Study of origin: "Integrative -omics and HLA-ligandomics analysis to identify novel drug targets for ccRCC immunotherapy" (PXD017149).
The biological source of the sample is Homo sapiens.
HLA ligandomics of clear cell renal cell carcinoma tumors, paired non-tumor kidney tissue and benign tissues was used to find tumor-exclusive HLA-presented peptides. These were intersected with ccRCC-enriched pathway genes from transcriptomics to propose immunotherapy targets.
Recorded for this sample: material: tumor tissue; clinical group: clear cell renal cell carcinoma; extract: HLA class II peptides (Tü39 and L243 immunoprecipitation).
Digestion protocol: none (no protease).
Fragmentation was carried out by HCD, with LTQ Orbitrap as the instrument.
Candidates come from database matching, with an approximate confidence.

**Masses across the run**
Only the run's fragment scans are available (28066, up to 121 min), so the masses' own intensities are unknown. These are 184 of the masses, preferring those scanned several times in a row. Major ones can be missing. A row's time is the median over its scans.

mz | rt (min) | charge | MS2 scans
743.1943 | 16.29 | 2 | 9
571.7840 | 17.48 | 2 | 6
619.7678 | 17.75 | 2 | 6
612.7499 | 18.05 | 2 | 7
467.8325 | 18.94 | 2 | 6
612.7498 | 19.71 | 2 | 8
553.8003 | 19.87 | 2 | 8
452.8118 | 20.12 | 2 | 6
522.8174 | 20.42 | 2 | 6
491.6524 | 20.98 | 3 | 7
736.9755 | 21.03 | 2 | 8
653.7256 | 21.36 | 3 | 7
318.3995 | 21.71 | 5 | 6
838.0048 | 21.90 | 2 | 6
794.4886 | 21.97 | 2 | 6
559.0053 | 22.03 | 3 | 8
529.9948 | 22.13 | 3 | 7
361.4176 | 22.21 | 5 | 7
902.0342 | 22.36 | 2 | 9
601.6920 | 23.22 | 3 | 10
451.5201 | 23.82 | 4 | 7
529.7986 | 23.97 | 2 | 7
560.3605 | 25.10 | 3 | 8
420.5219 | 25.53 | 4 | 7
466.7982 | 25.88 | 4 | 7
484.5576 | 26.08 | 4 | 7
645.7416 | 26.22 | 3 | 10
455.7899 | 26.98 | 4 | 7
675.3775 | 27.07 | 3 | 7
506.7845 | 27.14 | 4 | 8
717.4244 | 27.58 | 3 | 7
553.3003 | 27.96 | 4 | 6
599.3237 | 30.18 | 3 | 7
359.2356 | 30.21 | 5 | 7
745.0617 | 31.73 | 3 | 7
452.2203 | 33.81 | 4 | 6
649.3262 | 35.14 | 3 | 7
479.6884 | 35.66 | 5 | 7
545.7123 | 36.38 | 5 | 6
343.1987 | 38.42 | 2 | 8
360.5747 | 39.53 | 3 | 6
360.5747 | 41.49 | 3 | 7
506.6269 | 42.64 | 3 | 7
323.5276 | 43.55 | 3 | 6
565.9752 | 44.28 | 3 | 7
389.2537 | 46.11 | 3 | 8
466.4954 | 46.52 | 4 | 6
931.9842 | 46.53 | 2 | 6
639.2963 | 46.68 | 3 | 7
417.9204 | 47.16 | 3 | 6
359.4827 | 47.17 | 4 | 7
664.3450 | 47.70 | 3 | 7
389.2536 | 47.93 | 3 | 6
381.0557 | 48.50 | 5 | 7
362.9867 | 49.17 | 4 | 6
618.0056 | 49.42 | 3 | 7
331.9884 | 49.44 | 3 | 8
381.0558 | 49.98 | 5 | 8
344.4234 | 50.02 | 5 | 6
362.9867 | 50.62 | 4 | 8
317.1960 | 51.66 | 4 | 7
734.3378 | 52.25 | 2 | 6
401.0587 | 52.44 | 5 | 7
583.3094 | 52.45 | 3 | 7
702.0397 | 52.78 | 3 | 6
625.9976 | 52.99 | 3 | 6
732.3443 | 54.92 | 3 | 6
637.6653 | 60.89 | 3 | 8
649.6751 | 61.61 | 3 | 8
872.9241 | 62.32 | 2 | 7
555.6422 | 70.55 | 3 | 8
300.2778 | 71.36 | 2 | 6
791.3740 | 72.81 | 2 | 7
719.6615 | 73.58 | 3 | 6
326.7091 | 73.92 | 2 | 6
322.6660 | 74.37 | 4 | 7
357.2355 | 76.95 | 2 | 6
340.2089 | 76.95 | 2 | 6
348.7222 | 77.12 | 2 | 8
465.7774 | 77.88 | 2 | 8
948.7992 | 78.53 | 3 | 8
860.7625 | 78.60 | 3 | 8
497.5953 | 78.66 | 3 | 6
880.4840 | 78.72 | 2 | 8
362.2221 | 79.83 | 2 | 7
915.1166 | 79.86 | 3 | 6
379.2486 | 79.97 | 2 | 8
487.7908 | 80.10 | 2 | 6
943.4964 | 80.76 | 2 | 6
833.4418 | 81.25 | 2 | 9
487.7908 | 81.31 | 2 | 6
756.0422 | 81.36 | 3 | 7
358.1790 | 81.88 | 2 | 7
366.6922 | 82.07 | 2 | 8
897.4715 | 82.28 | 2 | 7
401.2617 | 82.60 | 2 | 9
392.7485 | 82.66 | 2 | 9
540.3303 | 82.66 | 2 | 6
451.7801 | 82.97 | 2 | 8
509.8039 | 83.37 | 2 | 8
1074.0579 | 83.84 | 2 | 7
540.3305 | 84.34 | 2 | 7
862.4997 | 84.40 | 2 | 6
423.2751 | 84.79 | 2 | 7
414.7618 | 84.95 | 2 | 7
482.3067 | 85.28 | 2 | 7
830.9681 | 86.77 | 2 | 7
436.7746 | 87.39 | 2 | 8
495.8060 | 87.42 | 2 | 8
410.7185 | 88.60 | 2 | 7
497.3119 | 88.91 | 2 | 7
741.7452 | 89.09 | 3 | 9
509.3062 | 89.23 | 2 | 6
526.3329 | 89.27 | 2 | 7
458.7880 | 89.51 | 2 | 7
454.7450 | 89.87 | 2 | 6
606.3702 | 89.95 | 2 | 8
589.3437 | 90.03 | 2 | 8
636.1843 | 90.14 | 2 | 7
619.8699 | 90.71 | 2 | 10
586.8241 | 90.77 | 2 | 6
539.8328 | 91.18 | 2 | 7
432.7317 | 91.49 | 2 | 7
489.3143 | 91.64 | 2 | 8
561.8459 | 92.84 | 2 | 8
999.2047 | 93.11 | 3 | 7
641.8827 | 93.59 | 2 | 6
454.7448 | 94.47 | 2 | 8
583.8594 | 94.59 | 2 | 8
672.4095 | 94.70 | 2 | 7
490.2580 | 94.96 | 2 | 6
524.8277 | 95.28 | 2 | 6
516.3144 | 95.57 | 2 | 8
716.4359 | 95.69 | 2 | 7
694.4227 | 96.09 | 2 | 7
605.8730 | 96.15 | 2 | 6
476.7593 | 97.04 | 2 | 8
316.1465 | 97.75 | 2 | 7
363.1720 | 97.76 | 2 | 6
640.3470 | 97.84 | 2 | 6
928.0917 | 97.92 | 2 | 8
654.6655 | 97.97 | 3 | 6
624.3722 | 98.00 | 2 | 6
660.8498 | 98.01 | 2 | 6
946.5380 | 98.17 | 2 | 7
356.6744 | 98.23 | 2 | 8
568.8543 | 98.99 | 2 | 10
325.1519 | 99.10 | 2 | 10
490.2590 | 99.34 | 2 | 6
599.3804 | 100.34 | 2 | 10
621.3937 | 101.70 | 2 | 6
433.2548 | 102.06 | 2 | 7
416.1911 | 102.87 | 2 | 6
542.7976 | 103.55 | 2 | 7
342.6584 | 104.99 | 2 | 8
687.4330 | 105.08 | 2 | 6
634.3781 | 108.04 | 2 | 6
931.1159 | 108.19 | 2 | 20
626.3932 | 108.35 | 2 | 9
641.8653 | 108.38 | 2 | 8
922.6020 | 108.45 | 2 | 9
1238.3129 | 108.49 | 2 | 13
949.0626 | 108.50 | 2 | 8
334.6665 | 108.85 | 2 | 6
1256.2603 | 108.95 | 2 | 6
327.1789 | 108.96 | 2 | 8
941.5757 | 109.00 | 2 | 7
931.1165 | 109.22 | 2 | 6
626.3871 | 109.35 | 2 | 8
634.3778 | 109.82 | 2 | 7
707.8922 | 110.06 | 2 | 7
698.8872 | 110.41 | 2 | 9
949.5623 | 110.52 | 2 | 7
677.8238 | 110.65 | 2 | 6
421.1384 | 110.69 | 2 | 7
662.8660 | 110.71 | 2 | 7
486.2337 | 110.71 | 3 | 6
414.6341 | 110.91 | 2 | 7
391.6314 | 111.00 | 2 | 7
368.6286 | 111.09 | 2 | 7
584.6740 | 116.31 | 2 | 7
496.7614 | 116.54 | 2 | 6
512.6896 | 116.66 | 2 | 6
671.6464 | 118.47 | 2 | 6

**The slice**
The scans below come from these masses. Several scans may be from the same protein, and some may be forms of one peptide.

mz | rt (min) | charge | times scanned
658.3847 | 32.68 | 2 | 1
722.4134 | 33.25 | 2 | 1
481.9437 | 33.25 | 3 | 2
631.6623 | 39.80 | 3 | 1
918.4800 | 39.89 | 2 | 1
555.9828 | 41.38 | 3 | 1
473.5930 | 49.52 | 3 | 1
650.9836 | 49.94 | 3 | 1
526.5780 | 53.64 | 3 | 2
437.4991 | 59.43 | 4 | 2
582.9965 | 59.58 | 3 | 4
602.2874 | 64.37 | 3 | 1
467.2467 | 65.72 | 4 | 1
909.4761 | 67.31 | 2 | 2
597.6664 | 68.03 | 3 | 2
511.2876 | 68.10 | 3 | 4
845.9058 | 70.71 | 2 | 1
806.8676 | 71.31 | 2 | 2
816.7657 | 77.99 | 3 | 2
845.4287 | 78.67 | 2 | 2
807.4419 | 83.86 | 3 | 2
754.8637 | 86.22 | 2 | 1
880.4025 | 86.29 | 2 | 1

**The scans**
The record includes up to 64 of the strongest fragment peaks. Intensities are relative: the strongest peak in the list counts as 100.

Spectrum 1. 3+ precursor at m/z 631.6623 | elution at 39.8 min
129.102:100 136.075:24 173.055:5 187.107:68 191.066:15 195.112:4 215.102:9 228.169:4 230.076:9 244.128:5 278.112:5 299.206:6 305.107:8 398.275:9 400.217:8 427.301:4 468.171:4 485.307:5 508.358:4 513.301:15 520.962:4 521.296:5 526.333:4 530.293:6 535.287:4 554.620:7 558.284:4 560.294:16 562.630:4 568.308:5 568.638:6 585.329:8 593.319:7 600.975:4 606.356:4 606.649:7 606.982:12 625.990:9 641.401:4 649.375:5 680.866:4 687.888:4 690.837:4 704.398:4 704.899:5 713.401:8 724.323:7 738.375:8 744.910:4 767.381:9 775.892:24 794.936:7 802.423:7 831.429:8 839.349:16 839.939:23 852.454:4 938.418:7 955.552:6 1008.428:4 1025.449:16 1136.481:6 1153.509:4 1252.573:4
Peptide matches: {"DVKGIKVQSVDKQYNDG": 0.99}
Source protein: Laminin subunit alpha-4 (LAMA4, Q16363)
Labelled peaks: imm(Y) (136.075) | y2-H2O+ (173.055) | a2+ (187.107) | y2+ (191.066) | b2+ (215.102) | VK internal (228.169) | ND internal (230.076) | DK internal (244.128) | YN internal (278.112) | KGI internal (299.206) | y3+ (305.107) | VKGI internal (398.275) | b4+ (400.217) | KGIK internal (427.301) | y4+ (468.171) | a5+ (485.307) | b5+ (513.301) | y15+++ (560.294) | b11++ (585.329) | y16+++ (593.319) | parent-NH3+++ (625.990) | b6+ (641.401) | b12++ (649.375) | y12++ (690.837) | b13-H2O++ (704.398) | b13-H2O++ 13C (704.899) | b13++ (713.401) | y6+ (724.323) | y13-H2O++ (738.375) | y14-NH3++ (767.381) | y14++ (775.892) | b14++ (794.936) | y15-NH3++ (831.429) | y7+ (839.349) | y15++ (839.939) | y8+ (938.418) | b9+ (955.552) | y9-NH3+ (1008.428) | y9+ (1025.449) | y10-NH3+ (1136.481) | y10+ (1153.509) | y11+ (1252.573)

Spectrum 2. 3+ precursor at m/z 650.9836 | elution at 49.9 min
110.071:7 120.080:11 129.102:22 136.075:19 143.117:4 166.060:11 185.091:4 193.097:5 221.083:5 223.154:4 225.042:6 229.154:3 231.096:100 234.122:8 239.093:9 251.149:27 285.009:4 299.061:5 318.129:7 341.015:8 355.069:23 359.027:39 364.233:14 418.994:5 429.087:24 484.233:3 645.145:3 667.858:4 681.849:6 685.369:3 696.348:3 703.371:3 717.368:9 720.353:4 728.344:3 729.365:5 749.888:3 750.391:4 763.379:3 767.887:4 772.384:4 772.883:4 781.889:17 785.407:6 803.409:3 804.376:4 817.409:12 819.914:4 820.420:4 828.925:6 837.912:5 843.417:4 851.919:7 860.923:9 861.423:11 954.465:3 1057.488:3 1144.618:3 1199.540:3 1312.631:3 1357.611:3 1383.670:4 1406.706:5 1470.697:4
Peptide matches: {"IHLAKRFYDM[Oxidation]AAEASPD": 0.99}
Source protein: Protein sel-1 homolog 1 (SEL1L, Q9UBV2)
Labelled peaks: imm(H) (110.071) | imm(F) (120.080) | imm(Y) (136.075) | SP internal (185.091) | a2+ (223.154) | y2+ (231.096) | b2+ (251.149) | y3+ (318.129) | b3+ (364.233) | b11++ (681.849) | b12++ (717.368) | b13-H2O++ (772.883) | b13++ (781.889) | b14++ (817.409) | b15-H2O++ (851.919) | b15++ (860.923) | b15++ 13C (861.423) | b9+ (1144.618)

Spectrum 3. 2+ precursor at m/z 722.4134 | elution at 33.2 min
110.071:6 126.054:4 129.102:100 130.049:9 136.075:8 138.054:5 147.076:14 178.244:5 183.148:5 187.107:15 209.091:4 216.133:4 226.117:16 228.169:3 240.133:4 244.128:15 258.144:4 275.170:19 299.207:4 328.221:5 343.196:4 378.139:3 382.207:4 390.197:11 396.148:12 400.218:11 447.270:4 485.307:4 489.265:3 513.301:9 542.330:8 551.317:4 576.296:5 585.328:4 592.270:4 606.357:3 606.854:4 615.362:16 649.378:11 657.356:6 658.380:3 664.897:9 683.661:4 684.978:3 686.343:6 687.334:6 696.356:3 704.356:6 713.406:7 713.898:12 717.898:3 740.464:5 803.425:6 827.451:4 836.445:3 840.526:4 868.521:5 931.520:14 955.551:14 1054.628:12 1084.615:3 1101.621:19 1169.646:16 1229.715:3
Compared with scan 1, the neutral mass is about 449.15 Da lighter. Recurring here: that scan's b4+, b5+, b9+, b11++ and b12++. Moved by the same mass: that scan's y6+ to 275.170 (y2+ here), y7+ to 390.197 (y3+ here), y8+ to 489.265 (y4+ here), y9+ to 576.296 (y5+ here), y10+ to 704.356 (y6+ here).
Peptide matches: {"DVKGIKVQSVDKQ": 0.99}
Source protein: Laminin subunit alpha-4 (LAMA4, Q16363)
Labelled peaks: y1-NH3+ (130.049) | y1+ (147.076) | a2+ (187.107) | DK-CO internal (216.133) | VK internal (228.169) | DK internal (244.128) | y2-NH3+ (258.144) | y2+ (275.170) | KGI internal (299.207) | b3+ (343.196) | b4-H2O+ (382.207) | y3+ (390.197) | b4+ (400.218) | a5+ (485.307) | y4+ (489.265) | b5+ (513.301) | y10++ (551.317) | y5+ (576.296) | b11++ (585.328) | y11-H2O++ (606.357) | y11-NH3++ (606.854) | y11++ (615.362) | b12++ (649.378) | y12++ (664.897) | y6-H2O+ (686.343) | y6-NH3+ (687.334) | y6+ (704.356) | parent-H2O++ (713.406) | parent-NH3++ (713.898) | b7+ (740.464) | y7+ (803.425) | a8+ (840.526) | b8+ (868.521) | y8+ (931.520) | b9+ (955.551) | b10+ (1054.628) | y10+ (1101.621) | b11+ (1169.646) | y11+ (1229.715)

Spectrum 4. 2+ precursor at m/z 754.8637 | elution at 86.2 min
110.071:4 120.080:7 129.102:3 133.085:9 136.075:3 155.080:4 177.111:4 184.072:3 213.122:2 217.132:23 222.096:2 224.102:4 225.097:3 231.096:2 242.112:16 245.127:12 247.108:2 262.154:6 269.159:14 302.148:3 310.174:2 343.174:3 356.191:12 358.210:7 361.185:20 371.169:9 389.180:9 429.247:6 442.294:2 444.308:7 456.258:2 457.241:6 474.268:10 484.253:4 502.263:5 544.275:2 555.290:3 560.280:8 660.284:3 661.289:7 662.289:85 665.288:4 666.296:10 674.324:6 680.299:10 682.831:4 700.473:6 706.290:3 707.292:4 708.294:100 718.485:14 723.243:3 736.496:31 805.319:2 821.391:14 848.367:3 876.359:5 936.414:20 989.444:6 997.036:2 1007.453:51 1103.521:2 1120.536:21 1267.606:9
Peptide matches: {"SGPFLADFNGFSHL": 0.99}
Source protein: Agrin (AGRN, O00468)
Labelled peaks: imm(H) (110.071) | imm(F) (120.080) | b3-H2O+ (224.102) | b3+ (242.112) | y2+ (269.159) | GPF internal (302.148) | y3+ (356.191) | PFL internal (358.210) | a4+ (361.185) | b4-H2O+ (371.169) | b4+ (389.180) | PFLA internal (429.247) | a5+ (474.268) | b5-H2O+ (484.253) | b5+ (502.263) | PFLAD internal (544.275) | b6-H2O+ (555.290) | y5+ (560.280) | y6+ (674.324) | b13-H2O++ (680.299) | y12++ (682.831) | y7+ (821.391) | y8+ (936.414) | y9+ (1007.453) | y10+ (1120.536) | y11+ (1267.606)

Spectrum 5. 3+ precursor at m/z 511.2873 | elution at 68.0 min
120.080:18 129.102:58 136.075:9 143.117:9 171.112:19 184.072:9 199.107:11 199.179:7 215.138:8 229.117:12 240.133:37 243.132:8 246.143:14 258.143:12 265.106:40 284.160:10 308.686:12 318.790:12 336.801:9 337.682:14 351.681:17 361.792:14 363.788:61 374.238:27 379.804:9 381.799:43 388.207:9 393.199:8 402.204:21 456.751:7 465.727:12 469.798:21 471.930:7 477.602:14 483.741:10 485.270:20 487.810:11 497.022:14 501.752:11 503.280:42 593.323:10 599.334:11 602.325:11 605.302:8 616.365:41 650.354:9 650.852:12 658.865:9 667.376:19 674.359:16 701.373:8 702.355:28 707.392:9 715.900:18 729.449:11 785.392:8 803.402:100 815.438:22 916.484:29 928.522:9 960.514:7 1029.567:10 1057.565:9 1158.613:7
Peptide matches: {"TPTRFAEIIEKNL": 0.99}
Source protein: Cytosol aminopeptidase (LAP3, P28838)
Labelled peaks: imm(F) (120.080) | a2+ (171.112) | b2+ (199.107) | EI-CO internal (215.138) | y2-NH3+ (229.117) | EK-H2O internal (240.133) | EI internal (243.132) | y2+ (246.143) | EK internal (258.143) | y5++ (308.686) | b6++ (337.682) | y3+ (374.238) | b7-H2O++ (393.199) | b7++ (402.204) | y8-NH3++ (456.751) | y12+++ (477.602) | y4-H2O+ (485.270) | y4+ (503.280) | y5-NH3+ (599.334) | y5+ (616.365) | y11-NH3++ (658.865) | y11++ (667.376) | b6+ (674.359) | PTRFAE internal (702.355) | y12-NH3++ (707.392) | y12++ (715.900) | y6+ (729.449) | b7-H2O+ (785.392) | b7+ (803.402) | b8+ (916.484) | b9+ (1029.567) | b10+ (1158.613)

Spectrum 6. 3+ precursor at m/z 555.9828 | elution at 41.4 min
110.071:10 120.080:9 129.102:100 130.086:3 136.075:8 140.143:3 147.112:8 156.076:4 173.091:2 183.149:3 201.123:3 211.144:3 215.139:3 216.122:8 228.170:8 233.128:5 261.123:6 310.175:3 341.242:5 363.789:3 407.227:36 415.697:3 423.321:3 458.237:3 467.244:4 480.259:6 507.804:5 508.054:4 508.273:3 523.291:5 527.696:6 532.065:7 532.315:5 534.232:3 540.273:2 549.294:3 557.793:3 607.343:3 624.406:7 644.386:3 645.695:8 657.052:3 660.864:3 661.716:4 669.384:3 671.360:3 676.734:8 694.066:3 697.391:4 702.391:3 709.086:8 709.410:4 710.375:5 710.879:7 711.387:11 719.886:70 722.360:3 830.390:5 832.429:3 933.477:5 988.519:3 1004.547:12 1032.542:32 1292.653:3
Peptide matches: {"VKPTYRNSITVPYK": 0.90}
Source protein: Transcriptional activator protein Pur-alpha (PURA, Q00577)
Labelled peaks: y1-H2O+ (129.102) | y1-NH3+ (130.086) | imm(Y) (136.075) | y1+ (147.112) | b2-NH3+ (211.144) | b2+ (228.170) | y2+ (310.175) | y3+ (407.227) | y12+++ (480.259) | y5+ (607.343) | y11++ (671.360) | y12-H2O++ (710.879) | y12-H2O++ 13C (711.387) | y12++ (719.886)

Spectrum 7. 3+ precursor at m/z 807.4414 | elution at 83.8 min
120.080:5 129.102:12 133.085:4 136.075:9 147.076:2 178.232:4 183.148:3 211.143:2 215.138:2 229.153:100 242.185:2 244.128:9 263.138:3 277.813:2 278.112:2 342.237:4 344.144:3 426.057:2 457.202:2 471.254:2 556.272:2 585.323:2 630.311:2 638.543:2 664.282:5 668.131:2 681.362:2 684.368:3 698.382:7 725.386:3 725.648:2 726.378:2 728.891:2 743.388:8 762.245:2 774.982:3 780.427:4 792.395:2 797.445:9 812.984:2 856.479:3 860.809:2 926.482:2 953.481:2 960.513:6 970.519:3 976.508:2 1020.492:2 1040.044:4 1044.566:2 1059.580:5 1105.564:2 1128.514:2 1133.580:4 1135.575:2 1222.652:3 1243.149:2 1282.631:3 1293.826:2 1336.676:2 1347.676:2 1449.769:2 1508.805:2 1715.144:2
Peptide matches: {"IKNDNLVYVYNLGTKDVEIPL": 0.99}
Source protein: Laminin subunit alpha-4 (LAMA4, Q16363)
Labelled peaks: imm(Y) (136.075) | y2-H2O+ (211.143) | y2+ (229.153) | b2+ (242.185) | KD internal (244.128) | VY internal (263.138) | YN internal (278.112) | y3+ (342.237) | DVE internal (344.144) | NDNL internal (457.202) | b4+ (471.254) | y12++ (681.362) | b6+ (698.382) | b12++ (725.386) | b7-NH3+ (780.427) | b7+ (797.445) | b8+ (960.513) | b18++ (1040.044) | b9+ (1059.580) | b10+ (1222.652) | b11+ (1336.676) | b12+ (1449.769)

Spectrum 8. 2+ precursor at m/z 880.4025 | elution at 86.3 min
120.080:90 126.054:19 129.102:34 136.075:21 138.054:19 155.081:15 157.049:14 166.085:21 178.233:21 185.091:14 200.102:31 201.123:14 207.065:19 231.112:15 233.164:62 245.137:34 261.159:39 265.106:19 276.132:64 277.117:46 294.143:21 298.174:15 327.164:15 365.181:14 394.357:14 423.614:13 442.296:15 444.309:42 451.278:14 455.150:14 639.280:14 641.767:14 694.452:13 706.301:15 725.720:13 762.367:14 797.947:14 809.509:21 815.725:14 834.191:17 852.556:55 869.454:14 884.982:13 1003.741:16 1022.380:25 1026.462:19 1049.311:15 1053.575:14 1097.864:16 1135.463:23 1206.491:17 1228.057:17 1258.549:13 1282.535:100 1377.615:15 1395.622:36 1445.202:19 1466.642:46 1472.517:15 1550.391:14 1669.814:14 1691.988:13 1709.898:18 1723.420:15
Peptide matches: {"FLEQYFHDSDLAQF": 0.90}
Source protein: Tripeptidyl-peptidase 1 (TPP1, O14773)
Labelled peaks: imm(F) (120.080) | imm(Y) (136.075) | y1+ (166.085) | a2+ (233.164) | b2+ (261.159) | y2-H2O+ (276.132) | y2-NH3+ (277.117) | y2+ (294.143) | y3+ (365.181) | HDSD internal (455.150) | b10++ (641.767) | b10+ (1282.535) | b11-H2O+ (1377.615) | b11+ (1395.622) | b12+ (1466.642)

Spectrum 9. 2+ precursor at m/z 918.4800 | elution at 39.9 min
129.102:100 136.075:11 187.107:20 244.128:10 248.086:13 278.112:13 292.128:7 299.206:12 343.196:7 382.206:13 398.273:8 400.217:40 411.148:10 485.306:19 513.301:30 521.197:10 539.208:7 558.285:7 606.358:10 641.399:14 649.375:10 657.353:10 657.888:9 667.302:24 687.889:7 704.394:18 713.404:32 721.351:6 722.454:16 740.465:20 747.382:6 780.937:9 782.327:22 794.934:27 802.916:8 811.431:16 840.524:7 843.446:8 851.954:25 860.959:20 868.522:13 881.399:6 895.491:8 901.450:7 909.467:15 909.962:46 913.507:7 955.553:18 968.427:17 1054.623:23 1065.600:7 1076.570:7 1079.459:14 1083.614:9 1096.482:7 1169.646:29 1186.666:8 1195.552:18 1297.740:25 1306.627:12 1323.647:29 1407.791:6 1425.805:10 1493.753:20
Compared with scan 1, this peptide measures about 57.02 Da lighter. Shared peaks include that scan's b4+, b5+, b6+, b9+, b12++, b13++ and b14++. Shifted by that mass: that scan's y3+ to 248.086 (y2+ here), y4+ to 411.148 (y3+ here), y6+ to 667.302 (y5+ here), y7+ to 782.327 (y6+ here), y8+ to 881.399 (y7+ here).
Peptide matches: {"DVKGIKVQSVDKQYND": 0.99}
Source protein: Laminin subunit alpha-4 (LAMA4, Q16363)
Labelled peaks: imm(Y) (136.075) | a2+ (187.107) | DK internal (244.128) | y2+ (248.086) | YN internal (278.112) | QY internal (292.128) | KGI internal (299.206) | b3+ (343.196) | b4-H2O+ (382.206) | VKGI internal (398.273) | b4+ (400.217) | y3+ (411.148) | a5+ (485.306) | b5+ (513.301) | y4-H2O+ (521.197) | y4+ (539.208) | b6+ (641.399) | b12++ (649.375) | y5+ (667.302) | b13-H2O++ (704.394) | b13++ (713.404) | b7-H2O+ (722.454) | b7+ (740.465) | y13++ (747.382) | y6+ (782.327) | b14++ (794.934) | y14-NH3++ (802.916) | y14++ (811.431) | a8+ (840.524) | b15-NH3++ (843.446) | b15++ (851.954) | y15++ (860.959) | b8+ (868.522) | y7+ (881.399) | parent-H2O++ (909.467) | parent-NH3++ (909.962) | b9+ (955.553) | y8+ (968.427) | b10+ (1054.623) | y9-NH3+ (1079.459) | y9+ (1096.482) | b11+ (1169.646) | y10+ (1195.552) | b12+ (1297.740) | y11-NH3+ (1306.627) | y11+ (1323.647) | b13-H2O+ (1407.791) | b13+ (1425.805) | y13+ (1493.753)

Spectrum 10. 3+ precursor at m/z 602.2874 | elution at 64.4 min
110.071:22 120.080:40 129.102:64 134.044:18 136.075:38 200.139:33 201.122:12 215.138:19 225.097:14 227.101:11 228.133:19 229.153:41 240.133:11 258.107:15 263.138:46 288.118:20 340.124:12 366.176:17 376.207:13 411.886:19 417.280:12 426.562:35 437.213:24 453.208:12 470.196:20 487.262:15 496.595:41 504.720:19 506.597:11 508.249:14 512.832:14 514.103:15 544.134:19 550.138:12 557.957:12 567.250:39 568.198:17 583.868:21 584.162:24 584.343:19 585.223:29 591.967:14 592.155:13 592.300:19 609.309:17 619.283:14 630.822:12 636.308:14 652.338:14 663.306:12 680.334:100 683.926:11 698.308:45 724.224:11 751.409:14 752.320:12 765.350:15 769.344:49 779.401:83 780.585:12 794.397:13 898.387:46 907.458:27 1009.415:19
Peptide matches: {"NLSHDLVQEAIDHAQD": 0.99}
Source protein: Laminin subunit alpha-4 (LAMA4, Q16363)
Labelled peaks: imm(H) (110.071) | y1+ (134.044) | a2+ (200.139) | LS internal (201.122) | SH internal (225.097) | b2+ (228.133) | QE internal (258.107) | SHD internal (340.124) | HDL internal (366.176) | AIDH internal (437.213) | LSHD internal (453.208) | y4+ (470.196) | y9-H2O++ (504.720) | b5+ (567.250) | y5-NH3+ (568.198) | y5+ (585.223) | a6+ (652.338) | b6-NH3+ (663.306) | b6+ (680.334) | y6+ (698.308) | a7+ (751.409) | y7-NH3+ (752.320) | y7+ (769.344) | b7+ (779.401) | y8+ (898.387) | b8+ (907.458) | y9-NH3+ (1009.415)

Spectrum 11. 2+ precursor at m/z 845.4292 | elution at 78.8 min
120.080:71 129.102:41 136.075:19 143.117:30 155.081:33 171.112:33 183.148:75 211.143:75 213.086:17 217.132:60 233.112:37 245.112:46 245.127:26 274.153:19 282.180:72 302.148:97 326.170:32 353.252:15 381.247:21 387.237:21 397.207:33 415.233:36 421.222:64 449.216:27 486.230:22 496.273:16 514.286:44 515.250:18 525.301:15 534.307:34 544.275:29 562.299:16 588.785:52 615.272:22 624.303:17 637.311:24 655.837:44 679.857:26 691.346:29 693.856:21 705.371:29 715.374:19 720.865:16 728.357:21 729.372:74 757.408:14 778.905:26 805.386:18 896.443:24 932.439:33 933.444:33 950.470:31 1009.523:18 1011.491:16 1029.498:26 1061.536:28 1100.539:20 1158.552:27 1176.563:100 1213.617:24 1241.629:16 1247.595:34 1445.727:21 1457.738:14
Peptide matches: {"FPGFLENQKDPLAVD": 0.85, "PFGFLENQKDPLAVD": 0.15}
The order of two neighbouring residues is in doubt.
Source protein: Protein S100-A10 (S100A10, P60903)
Labelled peaks (top candidate): imm(F) (120.080) | AV-CO internal (143.117) | PG internal (155.081) | AV internal (171.112) | PL-CO internal (183.148) | PL internal (211.143) | DP internal (213.086) | a2+ (217.132) | y2+ (233.112) | b2+ (245.127) | a3+ (274.153) | PLA internal (282.180) | b3+ (302.148) | DPL internal (326.170) | PLAV internal (381.247) | DPLA internal (397.207) | PGFL internal (415.233) | a4+ (421.222) | b4+ (449.216) | NQKD internal (486.230) | y5-H2O+ (496.273) | y5+ (514.286) | a5+ (534.307) | PGFLE internal (544.275) | b5+ (562.299) | b10++ (588.785) | b11++ (637.311) | b6+ (691.346) | b12++ (693.856) | b13-NH3++ (720.865) | b13++ (729.372) | y7+ (757.408) | b14++ (778.905) | b7+ (805.386) | b8+ (933.444) | b9+ (1061.536) | b10-H2O+ (1158.552) | b10+ (1176.563) | y11+ (1241.629) | y13+ (1445.727) | b13+ (1457.738)

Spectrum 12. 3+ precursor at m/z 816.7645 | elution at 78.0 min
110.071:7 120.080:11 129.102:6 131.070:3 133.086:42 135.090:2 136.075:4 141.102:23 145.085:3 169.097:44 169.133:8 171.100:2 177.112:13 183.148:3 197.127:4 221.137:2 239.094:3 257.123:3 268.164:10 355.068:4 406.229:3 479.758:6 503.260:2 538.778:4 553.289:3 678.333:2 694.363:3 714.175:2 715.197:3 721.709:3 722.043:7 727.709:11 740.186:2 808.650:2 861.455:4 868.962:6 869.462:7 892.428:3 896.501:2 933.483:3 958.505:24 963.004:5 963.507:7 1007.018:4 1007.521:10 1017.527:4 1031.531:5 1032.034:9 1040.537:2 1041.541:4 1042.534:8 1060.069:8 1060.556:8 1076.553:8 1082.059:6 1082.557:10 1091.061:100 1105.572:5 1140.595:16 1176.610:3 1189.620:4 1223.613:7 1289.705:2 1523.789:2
Peptide matches: {"APVPAFEGRSFLAFPTLRAYHT": 0.99}
Source protein: Agrin (AGRN, O00468)
Labelled peaks: imm(H) (110.071) | imm(F) (120.080) | imm(Y) (136.075) | a2+ (141.102) | b2+ (169.097) | PV-CO internal (169.133) | PV internal (197.127) | y2+ (257.123) | b3+ (268.164) | y8++ (479.758) | y9++ (553.289) | y19+++ (727.709) | y7+ (861.455) | y15++ (868.962) | y15++ 13C (869.462) | y16++ (933.483) | y8+ (958.505) | y17++ (1007.018) | y18++ (1042.534) | y19-H2O++ (1082.059) | y19-NH3++ (1082.557) | y19++ (1091.061) | y9+ (1105.572) | y20++ (1140.595) | y10+ (1176.610) | y11+ (1289.705) | y13+ (1523.789)

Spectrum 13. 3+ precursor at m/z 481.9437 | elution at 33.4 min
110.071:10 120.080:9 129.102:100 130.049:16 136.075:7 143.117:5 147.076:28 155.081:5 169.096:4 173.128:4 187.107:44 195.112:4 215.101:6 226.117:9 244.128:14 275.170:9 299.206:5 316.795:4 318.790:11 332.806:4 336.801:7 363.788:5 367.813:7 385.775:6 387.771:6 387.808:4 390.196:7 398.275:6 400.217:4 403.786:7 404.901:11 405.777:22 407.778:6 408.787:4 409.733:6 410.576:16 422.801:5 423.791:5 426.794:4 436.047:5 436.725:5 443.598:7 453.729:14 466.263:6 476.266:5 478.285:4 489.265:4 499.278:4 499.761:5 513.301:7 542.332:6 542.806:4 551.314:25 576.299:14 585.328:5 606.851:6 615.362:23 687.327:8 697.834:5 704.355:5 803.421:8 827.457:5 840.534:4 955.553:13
The same neutral mass as scan 3, in a different charge state and at about the same time. Shared peaks include that scan's y2+, y3+, y4+, y5+, y6+, y7+, y10++ and y11++.
Peptide matches: {"DVKGIKVQSVDKQ": 0.99}
Source protein: Laminin subunit alpha-4 (LAMA4, Q16363)
Labelled peaks: y1-NH3+ (130.049) | y1+ (147.076) | a2+ (187.107) | b2+ (215.101) | y2+ (275.170) | KGI internal (299.206) | y3+ (390.196) | VKGI internal (398.275) | b4+ (400.217) | y11+++ (410.576) | y12+++ (443.598) | y8++ (466.263) | parent-NH3+++ (476.266) | b9++ (478.285) | y4+ (489.265) | b5+ (513.301) | y10-NH3++ (542.806) | y10++ (551.314) | y5+ (576.299) | b11++ (585.328) | y11-NH3++ (606.851) | y11++ (615.362) | y6-NH3+ (687.327) | y6+ (704.355) | y7+ (803.421) | b9+ (955.553)

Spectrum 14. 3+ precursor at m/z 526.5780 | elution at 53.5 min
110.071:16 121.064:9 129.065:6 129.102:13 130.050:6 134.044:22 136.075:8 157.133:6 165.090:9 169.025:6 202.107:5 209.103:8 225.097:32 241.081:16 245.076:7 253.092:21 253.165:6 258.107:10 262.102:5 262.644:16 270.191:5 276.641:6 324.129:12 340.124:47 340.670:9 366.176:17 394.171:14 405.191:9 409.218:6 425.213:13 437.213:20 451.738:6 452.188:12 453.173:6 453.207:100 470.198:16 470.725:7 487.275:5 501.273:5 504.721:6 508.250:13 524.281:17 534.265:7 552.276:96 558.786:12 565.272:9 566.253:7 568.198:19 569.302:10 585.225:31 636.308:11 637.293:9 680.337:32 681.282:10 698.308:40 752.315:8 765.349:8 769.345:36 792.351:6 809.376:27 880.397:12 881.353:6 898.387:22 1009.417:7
Relative to scan 10, the neutral mass is about 227.13 Da lighter. Shared peaks include that scan's y1+, y4+, y5+, y6+, y7+ and y8+. Moved by the same mass: that scan's b5+ to 340.124 (b3+ here), b6+ to 453.207 (b4+ here), b7+ to 552.276 (b5+ here), b8+ to 680.337 (b6+ here).
Peptide matches: {"SHDLVQEAIDHAQD": 0.99}
Source protein: Laminin subunit alpha-4 (LAMA4, Q16363)
Labelled peaks: imm(H) (110.071) | y1+ (134.044) | HA internal (209.103) | b2+ (225.097) | y2-NH3+ (245.076) | HD internal (253.092) | QE internal (258.107) | y2+ (262.102) | b5++ (276.641) | DHA internal (324.129) | b3+ (340.124) | b6++ (340.670) | HDL internal (366.176) | b7++ (405.191) | a4+ (425.213) | AIDH internal (437.213) | y4-H2O+ (452.188) | y4-NH3+ (453.173) | b4+ (453.207) | y4+ (470.198) | y9-H2O++ (504.721) | a5+ (524.281) | b5-H2O+ (534.265) | b5+ (552.276) | y5-NH3+ (568.198) | y5+ (585.225) | b6+ (680.337) | y6-NH3+ (681.282) | y6+ (698.308) | y7-NH3+ (752.315) | y7+ (769.345) | b7-NH3+ (792.351) | b7+ (809.376) | y8-NH3+ (881.353) | y8+ (898.387) | y9-NH3+ (1009.417)

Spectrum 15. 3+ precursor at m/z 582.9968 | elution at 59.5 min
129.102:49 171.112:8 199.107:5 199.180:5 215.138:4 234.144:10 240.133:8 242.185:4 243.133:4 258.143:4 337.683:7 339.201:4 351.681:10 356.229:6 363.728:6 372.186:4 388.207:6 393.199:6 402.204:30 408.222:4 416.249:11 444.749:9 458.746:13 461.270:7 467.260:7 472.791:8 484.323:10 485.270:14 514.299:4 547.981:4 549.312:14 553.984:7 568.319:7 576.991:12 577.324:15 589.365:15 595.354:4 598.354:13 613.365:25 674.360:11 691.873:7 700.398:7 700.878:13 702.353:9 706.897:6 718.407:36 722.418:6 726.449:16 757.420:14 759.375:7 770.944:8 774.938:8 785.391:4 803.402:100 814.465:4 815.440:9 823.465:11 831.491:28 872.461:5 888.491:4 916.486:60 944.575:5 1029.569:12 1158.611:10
Relative to scan 5, this peptide measures about 215.13 Da heavier. Recurring here: that scan's b2+, b6+, b6++, b7+, b7++, b8+, b9+ and b10+. Shifted by that mass, divided by the ion's charge: scan 5's y2+ to 461.270 (y4+ here), y3+ to 589.365 (y5+ here), y4+ to 718.407 (y6+ here), y5+ to 831.491 (y7+ here), y5++ to 416.249 (y7++ here).
Peptide matches: {"TPTRFAEIIEKNLKS": 0.99}
Source protein: Cytosol aminopeptidase (LAP3, P28838)
Labelled peaks: a2+ (171.112) | b2+ (199.107) | EI-CO internal (215.138) | y2+ (234.144) | EK-H2O internal (240.133) | LK internal (242.185) | EI internal (243.133) | EK internal (258.143) | b6++ (337.683) | KNL internal (356.229) | EKN internal (372.186) | b7-H2O++ (393.199) | b7++ (402.204) | y7++ (416.249) | b8++ (458.746) | y4+ (461.270) | y8++ (472.791) | KNLK internal (484.323) | IEKN internal (485.270) | y14+++ (549.312) | parent-H2O+++ (576.991) | parent-NH3+++ (577.324) | y5+ (589.365) | b6+ (674.360) | b12-H2O++ (691.873) | y6-H2O+ (700.398) | b12++ (700.878) | PTRFAE internal (702.353) | y6+ (718.407) | b13++ (757.420) | y13++ (774.938) | b7-H2O+ (785.391) | b7+ (803.402) | y7-NH3+ (814.465) | y14++ (823.465) | y7+ (831.491) | a8+ (888.491) | b8+ (916.486) | y8+ (944.575) | b9+ (1029.569) | b10+ (1158.611)

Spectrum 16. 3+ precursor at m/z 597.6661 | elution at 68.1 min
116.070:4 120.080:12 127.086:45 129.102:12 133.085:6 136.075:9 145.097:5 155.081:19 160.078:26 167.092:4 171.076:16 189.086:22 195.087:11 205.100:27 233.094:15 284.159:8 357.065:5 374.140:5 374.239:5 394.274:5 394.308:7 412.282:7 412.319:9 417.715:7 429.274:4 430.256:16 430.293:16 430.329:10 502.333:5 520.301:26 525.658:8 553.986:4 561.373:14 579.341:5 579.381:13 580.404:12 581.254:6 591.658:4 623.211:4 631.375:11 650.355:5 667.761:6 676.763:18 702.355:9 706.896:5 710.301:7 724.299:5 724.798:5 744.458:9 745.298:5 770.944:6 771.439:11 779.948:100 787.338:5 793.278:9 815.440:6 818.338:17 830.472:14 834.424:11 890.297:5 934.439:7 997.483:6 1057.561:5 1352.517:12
Peptide matches: {"MTPTRFAEIIEKNLK": 0.99}
Source protein: Cytosol aminopeptidase (LAP3, P28838)
Labelled peaks: imm(F) (120.080) | y1-H2O+ (129.102) | a2+ (205.100) | b2+ (233.094) | y3+ (374.239) | y7++ (429.274) | y4+ (502.333) | y13+++ (520.301) | y14+++ (553.986) | parent-H2O+++ (591.658) | y5+ (631.375) | PTRFAE internal (702.355) | y6+ (744.458) | y13-H2O++ (770.944) | y13-NH3++ (771.439) | y13++ (779.948) | y14++ (830.472) | b8+ (934.439)

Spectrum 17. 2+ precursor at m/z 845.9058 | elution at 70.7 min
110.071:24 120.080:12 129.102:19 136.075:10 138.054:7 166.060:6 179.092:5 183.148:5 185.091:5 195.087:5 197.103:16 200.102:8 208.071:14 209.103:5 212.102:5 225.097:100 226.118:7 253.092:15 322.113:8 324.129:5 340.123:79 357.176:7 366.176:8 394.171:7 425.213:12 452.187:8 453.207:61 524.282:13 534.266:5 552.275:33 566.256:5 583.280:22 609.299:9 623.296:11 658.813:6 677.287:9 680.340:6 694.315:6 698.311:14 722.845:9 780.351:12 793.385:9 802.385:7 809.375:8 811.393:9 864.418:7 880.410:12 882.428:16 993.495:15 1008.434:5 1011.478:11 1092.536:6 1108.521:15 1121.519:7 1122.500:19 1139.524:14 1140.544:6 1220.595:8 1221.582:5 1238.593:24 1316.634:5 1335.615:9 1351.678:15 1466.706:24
Relative to scan 14, this peptide measures about 113.08 Da heavier. Recurring here: that scan's b2+, b3+, b4+, b5+, b6+ and b7+. Moved by the same mass: scan 14's y4+ to 583.280 (y5+ here), y5+ to 698.311 (y6+ here), y6+ to 811.393 (y7+ here), y7+ to 882.428 (y8+ here), y8+ to 1011.478 (y9+ here).
Peptide matches: {"SHDLVQEAIDHAQDL": 0.99}
Source protein: Laminin subunit alpha-4 (LAMA4, Q16363)
Labelled peaks: imm(H) (110.071) | a2+ (197.103) | AQ internal (200.102) | HA internal (209.103) | b2+ (225.097) | HD internal (253.092) | b3-H2O+ (322.113) | DHA internal (324.129) | b3+ (340.123) | y3-H2O+ (357.176) | HDL internal (366.176) | a4+ (425.213) | DHAQ internal (452.187) | b4+ (453.207) | a5+ (524.282) | b5-H2O+ (534.266) | b5+ (552.275) | y5-NH3+ (566.256) | y5+ (583.280) | b11++ (623.296) | b12++ (658.813) | b6+ (680.340) | y6+ (698.311) | b13++ (722.845) | b14++ (780.351) | y7-H2O+ (793.385) | y14++ (802.385) | b7+ (809.375) | y7+ (811.393) | y8-H2O+ (864.418) | b8+ (880.410) | y8+ (882.428) | b9+ (993.495) | y9+ (1011.478) | b10+ (1108.521) | y10-H2O+ (1121.519) | y10-NH3+ (1122.500) | y10+ (1139.524) | y11-H2O+ (1220.595) | y11+ (1238.593) | y12+ (1351.678) | y13+ (1466.706)

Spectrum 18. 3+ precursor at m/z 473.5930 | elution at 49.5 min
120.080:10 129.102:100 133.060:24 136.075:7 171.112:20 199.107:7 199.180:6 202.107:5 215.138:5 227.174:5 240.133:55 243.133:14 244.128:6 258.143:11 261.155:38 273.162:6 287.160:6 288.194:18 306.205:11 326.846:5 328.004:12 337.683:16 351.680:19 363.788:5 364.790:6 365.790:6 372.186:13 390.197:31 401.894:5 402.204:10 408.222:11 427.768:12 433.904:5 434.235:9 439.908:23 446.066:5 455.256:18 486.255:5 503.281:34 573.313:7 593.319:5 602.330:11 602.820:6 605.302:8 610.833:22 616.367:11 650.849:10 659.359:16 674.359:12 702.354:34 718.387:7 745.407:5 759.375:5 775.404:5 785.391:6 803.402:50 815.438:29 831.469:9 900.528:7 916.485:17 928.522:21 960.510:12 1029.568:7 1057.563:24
Compared with scan 5, the neutral mass is about 113.08 Da lighter. Recurring here: that scan's b2+, b6+, b6++, b7+, b7++, b8+ and b9+. Shifted by that mass: that scan's y2+ to 133.060 (y1+ here), y3+ to 261.155 (y2+ here), y4+ to 390.197 (y3+ here), y5+ to 503.281 (y4+ here), y6+ to 616.367 (y5+ here).
Peptide matches: {"TPTRFAEIIEKN": 0.99}
Source protein: Cytosol aminopeptidase (LAP3, P28838)
Labelled peaks: imm(F) (120.080) | y1+ (133.060) | a2+ (171.112) | b2+ (199.107) | II-CO internal (199.180) | EI-CO internal (215.138) | II internal (227.174) | EK-H2O internal (240.133) | EI internal (243.133) | y2-NH3+ (244.128) | EK internal (258.143) | y2+ (261.155) | b6++ (337.683) | y3-H2O+ (372.186) | y3+ (390.197) | b7++ (402.204) | y11+++ (439.908) | y4-NH3+ (486.255) | y4+ (503.281) | PTRFA internal (573.313) | y10++ (610.833) | y5+ (616.367) | y11-NH3++ (650.849) | y11++ (659.359) | b6+ (674.359) | PTRFAE internal (702.354) | y6+ (745.407) | a7+ (775.404) | b7-H2O+ (785.391) | b7+ (803.402) | b8+ (916.485) | b9+ (1029.568)

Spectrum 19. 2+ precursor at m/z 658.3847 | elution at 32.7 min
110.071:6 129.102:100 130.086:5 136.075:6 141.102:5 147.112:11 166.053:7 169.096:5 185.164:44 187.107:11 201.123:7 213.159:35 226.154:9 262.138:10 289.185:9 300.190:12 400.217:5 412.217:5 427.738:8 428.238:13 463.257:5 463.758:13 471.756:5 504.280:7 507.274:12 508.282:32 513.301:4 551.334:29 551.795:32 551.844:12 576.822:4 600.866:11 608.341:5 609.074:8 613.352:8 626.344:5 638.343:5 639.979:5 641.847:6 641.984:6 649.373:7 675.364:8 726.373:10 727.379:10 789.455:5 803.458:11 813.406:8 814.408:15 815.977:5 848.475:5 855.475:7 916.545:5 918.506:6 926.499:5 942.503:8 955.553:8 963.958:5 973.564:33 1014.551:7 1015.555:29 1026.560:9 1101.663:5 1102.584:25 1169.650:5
Compared with scan 13, this peptide measures about 128.05 Da lighter. Recurring here: that scan's b4+, b5+ and b9+. Shifted by that mass, divided by the ion's charge: that scan's y2+ to 147.112 (y1+ here), y3+ to 262.138 (y2+ here), y7+ to 675.364 (y6+ here), y11++ to 551.334 (y10++ here).
Peptide matches: {"DVKGIKVQSVDK": 0.99}
Source protein: Laminin subunit alpha-4 (LAMA4, Q16363)
Labelled peaks: y1-H2O+ (129.102) | y1-NH3+ (130.086) | y1+ (147.112) | a2+ (187.107) | y2+ (262.138) | b4+ (400.217) | b5+ (513.301) | y10++ (551.334) | y11++ (600.866) | parent-H2O++ (649.373) | y6+ (675.364) | y7+ (803.458) | y8+ (916.545) | b9+ (955.553) | y9+ (973.564) | y10+ (1101.663) | b11+ (1169.650)

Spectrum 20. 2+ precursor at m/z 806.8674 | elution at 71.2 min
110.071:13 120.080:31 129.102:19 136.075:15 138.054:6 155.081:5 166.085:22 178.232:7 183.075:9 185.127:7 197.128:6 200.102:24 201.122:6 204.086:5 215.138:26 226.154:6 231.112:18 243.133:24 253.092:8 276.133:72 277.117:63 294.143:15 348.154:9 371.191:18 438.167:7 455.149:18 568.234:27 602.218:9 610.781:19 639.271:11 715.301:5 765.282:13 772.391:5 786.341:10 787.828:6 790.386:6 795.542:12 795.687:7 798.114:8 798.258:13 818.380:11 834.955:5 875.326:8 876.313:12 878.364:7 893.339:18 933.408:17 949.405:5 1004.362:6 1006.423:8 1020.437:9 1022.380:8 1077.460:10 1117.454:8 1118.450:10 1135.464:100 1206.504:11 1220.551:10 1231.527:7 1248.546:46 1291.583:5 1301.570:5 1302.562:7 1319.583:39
Relative to scan 8, the neutral mass is about 147.07 Da lighter. The peaks in common include scan 8's y1+ and y2+. Moved by the same mass, divided by the ion's charge: that scan's b10+ to 1135.464 (b9+ here), b10++ to 568.234 (b9++ here), b11+ to 1248.546 (b10+ here), b12+ to 1319.583 (b11+ here).
Peptide matches: {"LEQYFHDSDLAQF": 0.99}
Source protein: Tripeptidyl-peptidase 1 (TPP1, O14773)
Labelled peaks: imm(H) (110.071) | imm(F) (120.080) | imm(Y) (136.075) | y1+ (166.085) | LA internal (185.127) | AQ internal (200.102) | a2+ (215.138) | b2+ (243.133) | HD internal (253.092) | y2-H2O+ (276.133) | y2-NH3+ (277.117) | y2+ (294.143) | y3-NH3+ (348.154) | b3+ (371.191) | HDSD internal (455.149) | b9++ (568.234) | a6+ (790.386) | b6+ (818.380) | b7+ (933.408) | b8+ (1020.437) | b9-H2O+ (1117.454) | b9-H2O+ 13C (1118.450) | b9+ (1135.464) | a10+ (1220.551) | b10-NH3+ (1231.527) | b10+ (1248.546) | a11+ (1291.583) | b11-H2O+ (1301.570) | b11-NH3+ (1302.562) | b11+ (1319.583)

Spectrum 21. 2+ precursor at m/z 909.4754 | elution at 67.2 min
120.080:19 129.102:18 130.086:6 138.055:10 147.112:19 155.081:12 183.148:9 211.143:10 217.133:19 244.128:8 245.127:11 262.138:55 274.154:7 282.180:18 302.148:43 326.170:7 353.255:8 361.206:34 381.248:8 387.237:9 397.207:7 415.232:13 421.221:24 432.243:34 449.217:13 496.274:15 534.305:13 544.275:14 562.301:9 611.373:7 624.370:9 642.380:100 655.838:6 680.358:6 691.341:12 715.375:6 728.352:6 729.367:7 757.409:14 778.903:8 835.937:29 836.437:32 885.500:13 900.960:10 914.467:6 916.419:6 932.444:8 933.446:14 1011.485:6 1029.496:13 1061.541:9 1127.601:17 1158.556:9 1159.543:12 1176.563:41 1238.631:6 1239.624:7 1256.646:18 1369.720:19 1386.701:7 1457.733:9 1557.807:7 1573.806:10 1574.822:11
Relative to scan 11, this peptide measures about 128.09 Da heavier. Recurring here: scan 11's b5+, b6+, b8+, b9+, b10+, b13+, b13++ and b14++. Shifted by that mass: that scan's y2+ to 361.206 (y3+ here), y5+ to 642.380 (y6+ here), y7+ to 885.500 (y8+ here), y11+ to 1369.720 (y12+ here), y13+ to 1573.806 (y14+ here).
Peptide matches: {"FPGFLENQKDPLAVDK": 0.99}
Source protein: Protein S100-A10 (S100A10, P60903)
Labelled peaks: imm(F) (120.080) | y1-H2O+ (129.102) | y1-NH3+ (130.086) | y1+ (147.112) | PG internal (155.081) | PL-CO internal (183.148) | PL internal (211.143) | a2+ (217.133) | y2-H2O+ (244.128) | b2+ (245.127) | y2+ (262.138) | a3+ (274.154) | PLA internal (282.180) | b3+ (302.148) | DPL internal (326.170) | y3+ (361.206) | PLAV internal (381.248) | DPLA internal (397.207) | PGFL internal (415.232) | a4+ (421.221) | y4+ (432.243) | b4+ (449.217) | PLAVD internal (496.274) | a5+ (534.305) | PGFLE internal (544.275) | b5+ (562.301) | y6-H2O+ (624.370) | y6+ (642.380) | b6+ (691.341) | b13++ (729.367) | y7+ (757.409) | b14++ (778.903) | y15++ (835.937) | y15++ 13C (836.437) | y8+ (885.500) | parent-NH3++ (900.960) | b8-NH3+ (916.419) | b8+ (933.446) | b9+ (1061.541) | y10+ (1127.601) | b10-H2O+ (1158.556) | b10-NH3+ (1159.543) | b10+ (1176.563) | y11-H2O+ (1238.631) | y11-NH3+ (1239.624) | y11+ (1256.646) | y12+ (1369.720) | b12+ (1386.701) | b13+ (1457.733) | y14+ (1573.806) | y14+ 13C (1574.822)

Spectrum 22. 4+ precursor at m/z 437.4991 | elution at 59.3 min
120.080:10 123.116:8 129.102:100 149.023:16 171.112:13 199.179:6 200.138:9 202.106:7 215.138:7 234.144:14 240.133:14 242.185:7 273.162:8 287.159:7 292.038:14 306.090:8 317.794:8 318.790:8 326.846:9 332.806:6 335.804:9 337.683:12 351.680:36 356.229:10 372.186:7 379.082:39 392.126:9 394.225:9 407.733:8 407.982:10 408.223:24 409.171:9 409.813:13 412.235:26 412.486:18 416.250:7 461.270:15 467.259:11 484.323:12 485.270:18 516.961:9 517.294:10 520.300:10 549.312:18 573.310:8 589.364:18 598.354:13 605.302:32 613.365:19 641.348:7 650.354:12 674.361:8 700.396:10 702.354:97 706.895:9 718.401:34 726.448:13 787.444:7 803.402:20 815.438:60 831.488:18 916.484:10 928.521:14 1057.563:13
The same neutral mass as scan 15, in a different charge state and at about the same time. Shared peaks include scan 15's b8+, y2+, y4+, y5+, y6+, y7+, y7++ and y14+++.
Peptide matches: {"TPTRFAEIIEKNLKS": 0.99}
Source protein: Cytosol aminopeptidase (LAP3, P28838)
Labelled peaks: imm(F) (120.080) | a2+ (171.112) | y2+ (234.144) | b6++ (337.683) | KNL internal (356.229) | EKN internal (372.186) | y7-NH3++ (407.733) | y14++++ (412.235) | y14++++ 13C (412.486) | y7++ (416.250) | y4+ (461.270) | KNLK internal (484.323) | IEKN internal (485.270) | y13+++ (516.961) | y13+++ 13C (517.294) | y14+++ (549.312) | PTRFA internal (573.310) | y5+ (589.364) | b6+ (674.361) | y6-H2O+ (700.396) | PTRFAE internal (702.354) | y6+ (718.401) | b7+ (803.402) | y7+ (831.488) | b8+ (916.484)

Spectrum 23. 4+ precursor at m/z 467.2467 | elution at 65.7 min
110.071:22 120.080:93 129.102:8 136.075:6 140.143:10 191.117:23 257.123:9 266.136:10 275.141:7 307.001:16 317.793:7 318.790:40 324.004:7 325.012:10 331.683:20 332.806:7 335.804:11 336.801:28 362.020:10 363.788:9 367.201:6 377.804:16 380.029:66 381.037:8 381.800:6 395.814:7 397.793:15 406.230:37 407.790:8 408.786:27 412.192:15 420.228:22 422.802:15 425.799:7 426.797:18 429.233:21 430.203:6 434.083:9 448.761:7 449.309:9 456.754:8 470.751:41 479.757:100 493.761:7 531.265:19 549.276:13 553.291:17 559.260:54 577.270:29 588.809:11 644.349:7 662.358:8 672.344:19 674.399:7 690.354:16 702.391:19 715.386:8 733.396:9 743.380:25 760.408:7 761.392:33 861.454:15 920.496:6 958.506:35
Relative to scan 12, this peptide measures about 582.31 Da lighter. Recurring here: scan 12's y2+, y7+, y8+, y8++ and y9++.
Peptide matches: {"EGRSFLAFPTLRAYHT": 0.99}
Source protein: Agrin (AGRN, O00468)
Labelled peaks: imm(H) (110.071) | imm(F) (120.080) | imm(Y) (136.075) | y2+ (257.123) | b4-H2O+ (412.192) | b4+ (430.203) | y8-H2O++ (470.751) | y8++ (479.757) | a5+ (549.276) | y9++ (553.291) | b5-H2O+ (559.260) | b5+ (577.270) | y10++ (588.809) | a6+ (662.358) | b6-H2O+ (672.344) | b6+ (690.354) | PTLRAY internal (702.391) | b13-NH3++ (715.386) | a7+ (733.396) | b7-H2O+ (743.380) | y6+ (760.408) | b7+ (761.392) | y7+ (861.454) | y8+ (958.506)

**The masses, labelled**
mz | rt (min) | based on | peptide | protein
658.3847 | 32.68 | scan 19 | DVKGIKVQSVDK | LAMA4
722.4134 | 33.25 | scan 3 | DVKGIKVQSVDKQ | LAMA4
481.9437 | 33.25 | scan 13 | DVKGIKVQSVDKQ | LAMA4
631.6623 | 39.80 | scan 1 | DVKGIKVQSVDKQYNDG | LAMA4
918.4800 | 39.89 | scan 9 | DVKGIKVQSVDKQYND | LAMA4
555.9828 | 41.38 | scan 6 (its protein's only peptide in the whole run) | VKPTYRNSITVPYK | PURA (rests on one peptide)
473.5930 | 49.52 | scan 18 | TPTRFAEIIEKN | LAP3
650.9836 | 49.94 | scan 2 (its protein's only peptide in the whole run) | IHLAKRFYDM[Oxidation]AAEASPD | SEL1L (rests on one peptide)
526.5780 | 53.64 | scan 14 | SHDLVQEAIDHAQD | LAMA4
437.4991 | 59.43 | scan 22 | TPTRFAEIIEKNLKS | LAP3
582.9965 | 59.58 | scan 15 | TPTRFAEIIEKNLKS | LAP3
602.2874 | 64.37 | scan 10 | NLSHDLVQEAIDHAQD | LAMA4
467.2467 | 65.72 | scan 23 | EGRSFLAFPTLRAYHT | AGRN
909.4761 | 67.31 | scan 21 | FPGFLENQKDPLAVDK | S100A10
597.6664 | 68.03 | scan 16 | MTPTRFAEIIEKNLK | LAP3
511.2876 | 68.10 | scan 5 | TPTRFAEIIEKNL | LAP3
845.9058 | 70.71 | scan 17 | SHDLVQEAIDHAQDL | LAMA4
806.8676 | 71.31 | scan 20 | LEQYFHDSDLAQF | TPP1
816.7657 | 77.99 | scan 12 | APVPAFEGRSFLAFPTLRAYHT | AGRN
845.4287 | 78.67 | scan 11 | FPGFLENQKDPLAVD | S100A10
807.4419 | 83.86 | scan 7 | IKNDNLVYVYNLGTKDVEIPL | LAMA4
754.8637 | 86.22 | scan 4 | SGPFLADFNGFSHL | AGRN
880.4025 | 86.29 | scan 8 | FLEQYFHDSDLAQF | TPP1

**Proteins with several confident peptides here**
- Scans 1, 3, 7, 9, 10, 13, 14, 17 and 19: 8 peptides of Laminin subunit alpha-4 (LAMA4, Q16363). These scans cover residues 581-597, 899-919 and 1294-1310 of its 1823 residues.
- Scans 4, 12 and 23: 3 peptides of Agrin (AGRN, O00468). These scans cover residues 1372-1393 and 1633-1646 of its 2068 residues.
- Scans 5, 15, 16, 18 and 22: 4 peptides of Cytosol aminopeptidase (LAP3, P28838). These scans cover residues 210-225 of its 519 residues.
- Scans 8 and 20: 2 peptides of Tripeptidyl-peptidase 1 (TPP1, O14773). These scans cover residues 230-243 of its 563 residues.
- Scans 11 and 21: 2 peptides of Protein S100-A10 (S100A10, P60903). These scans cover residues 39-54 of its 97 residues.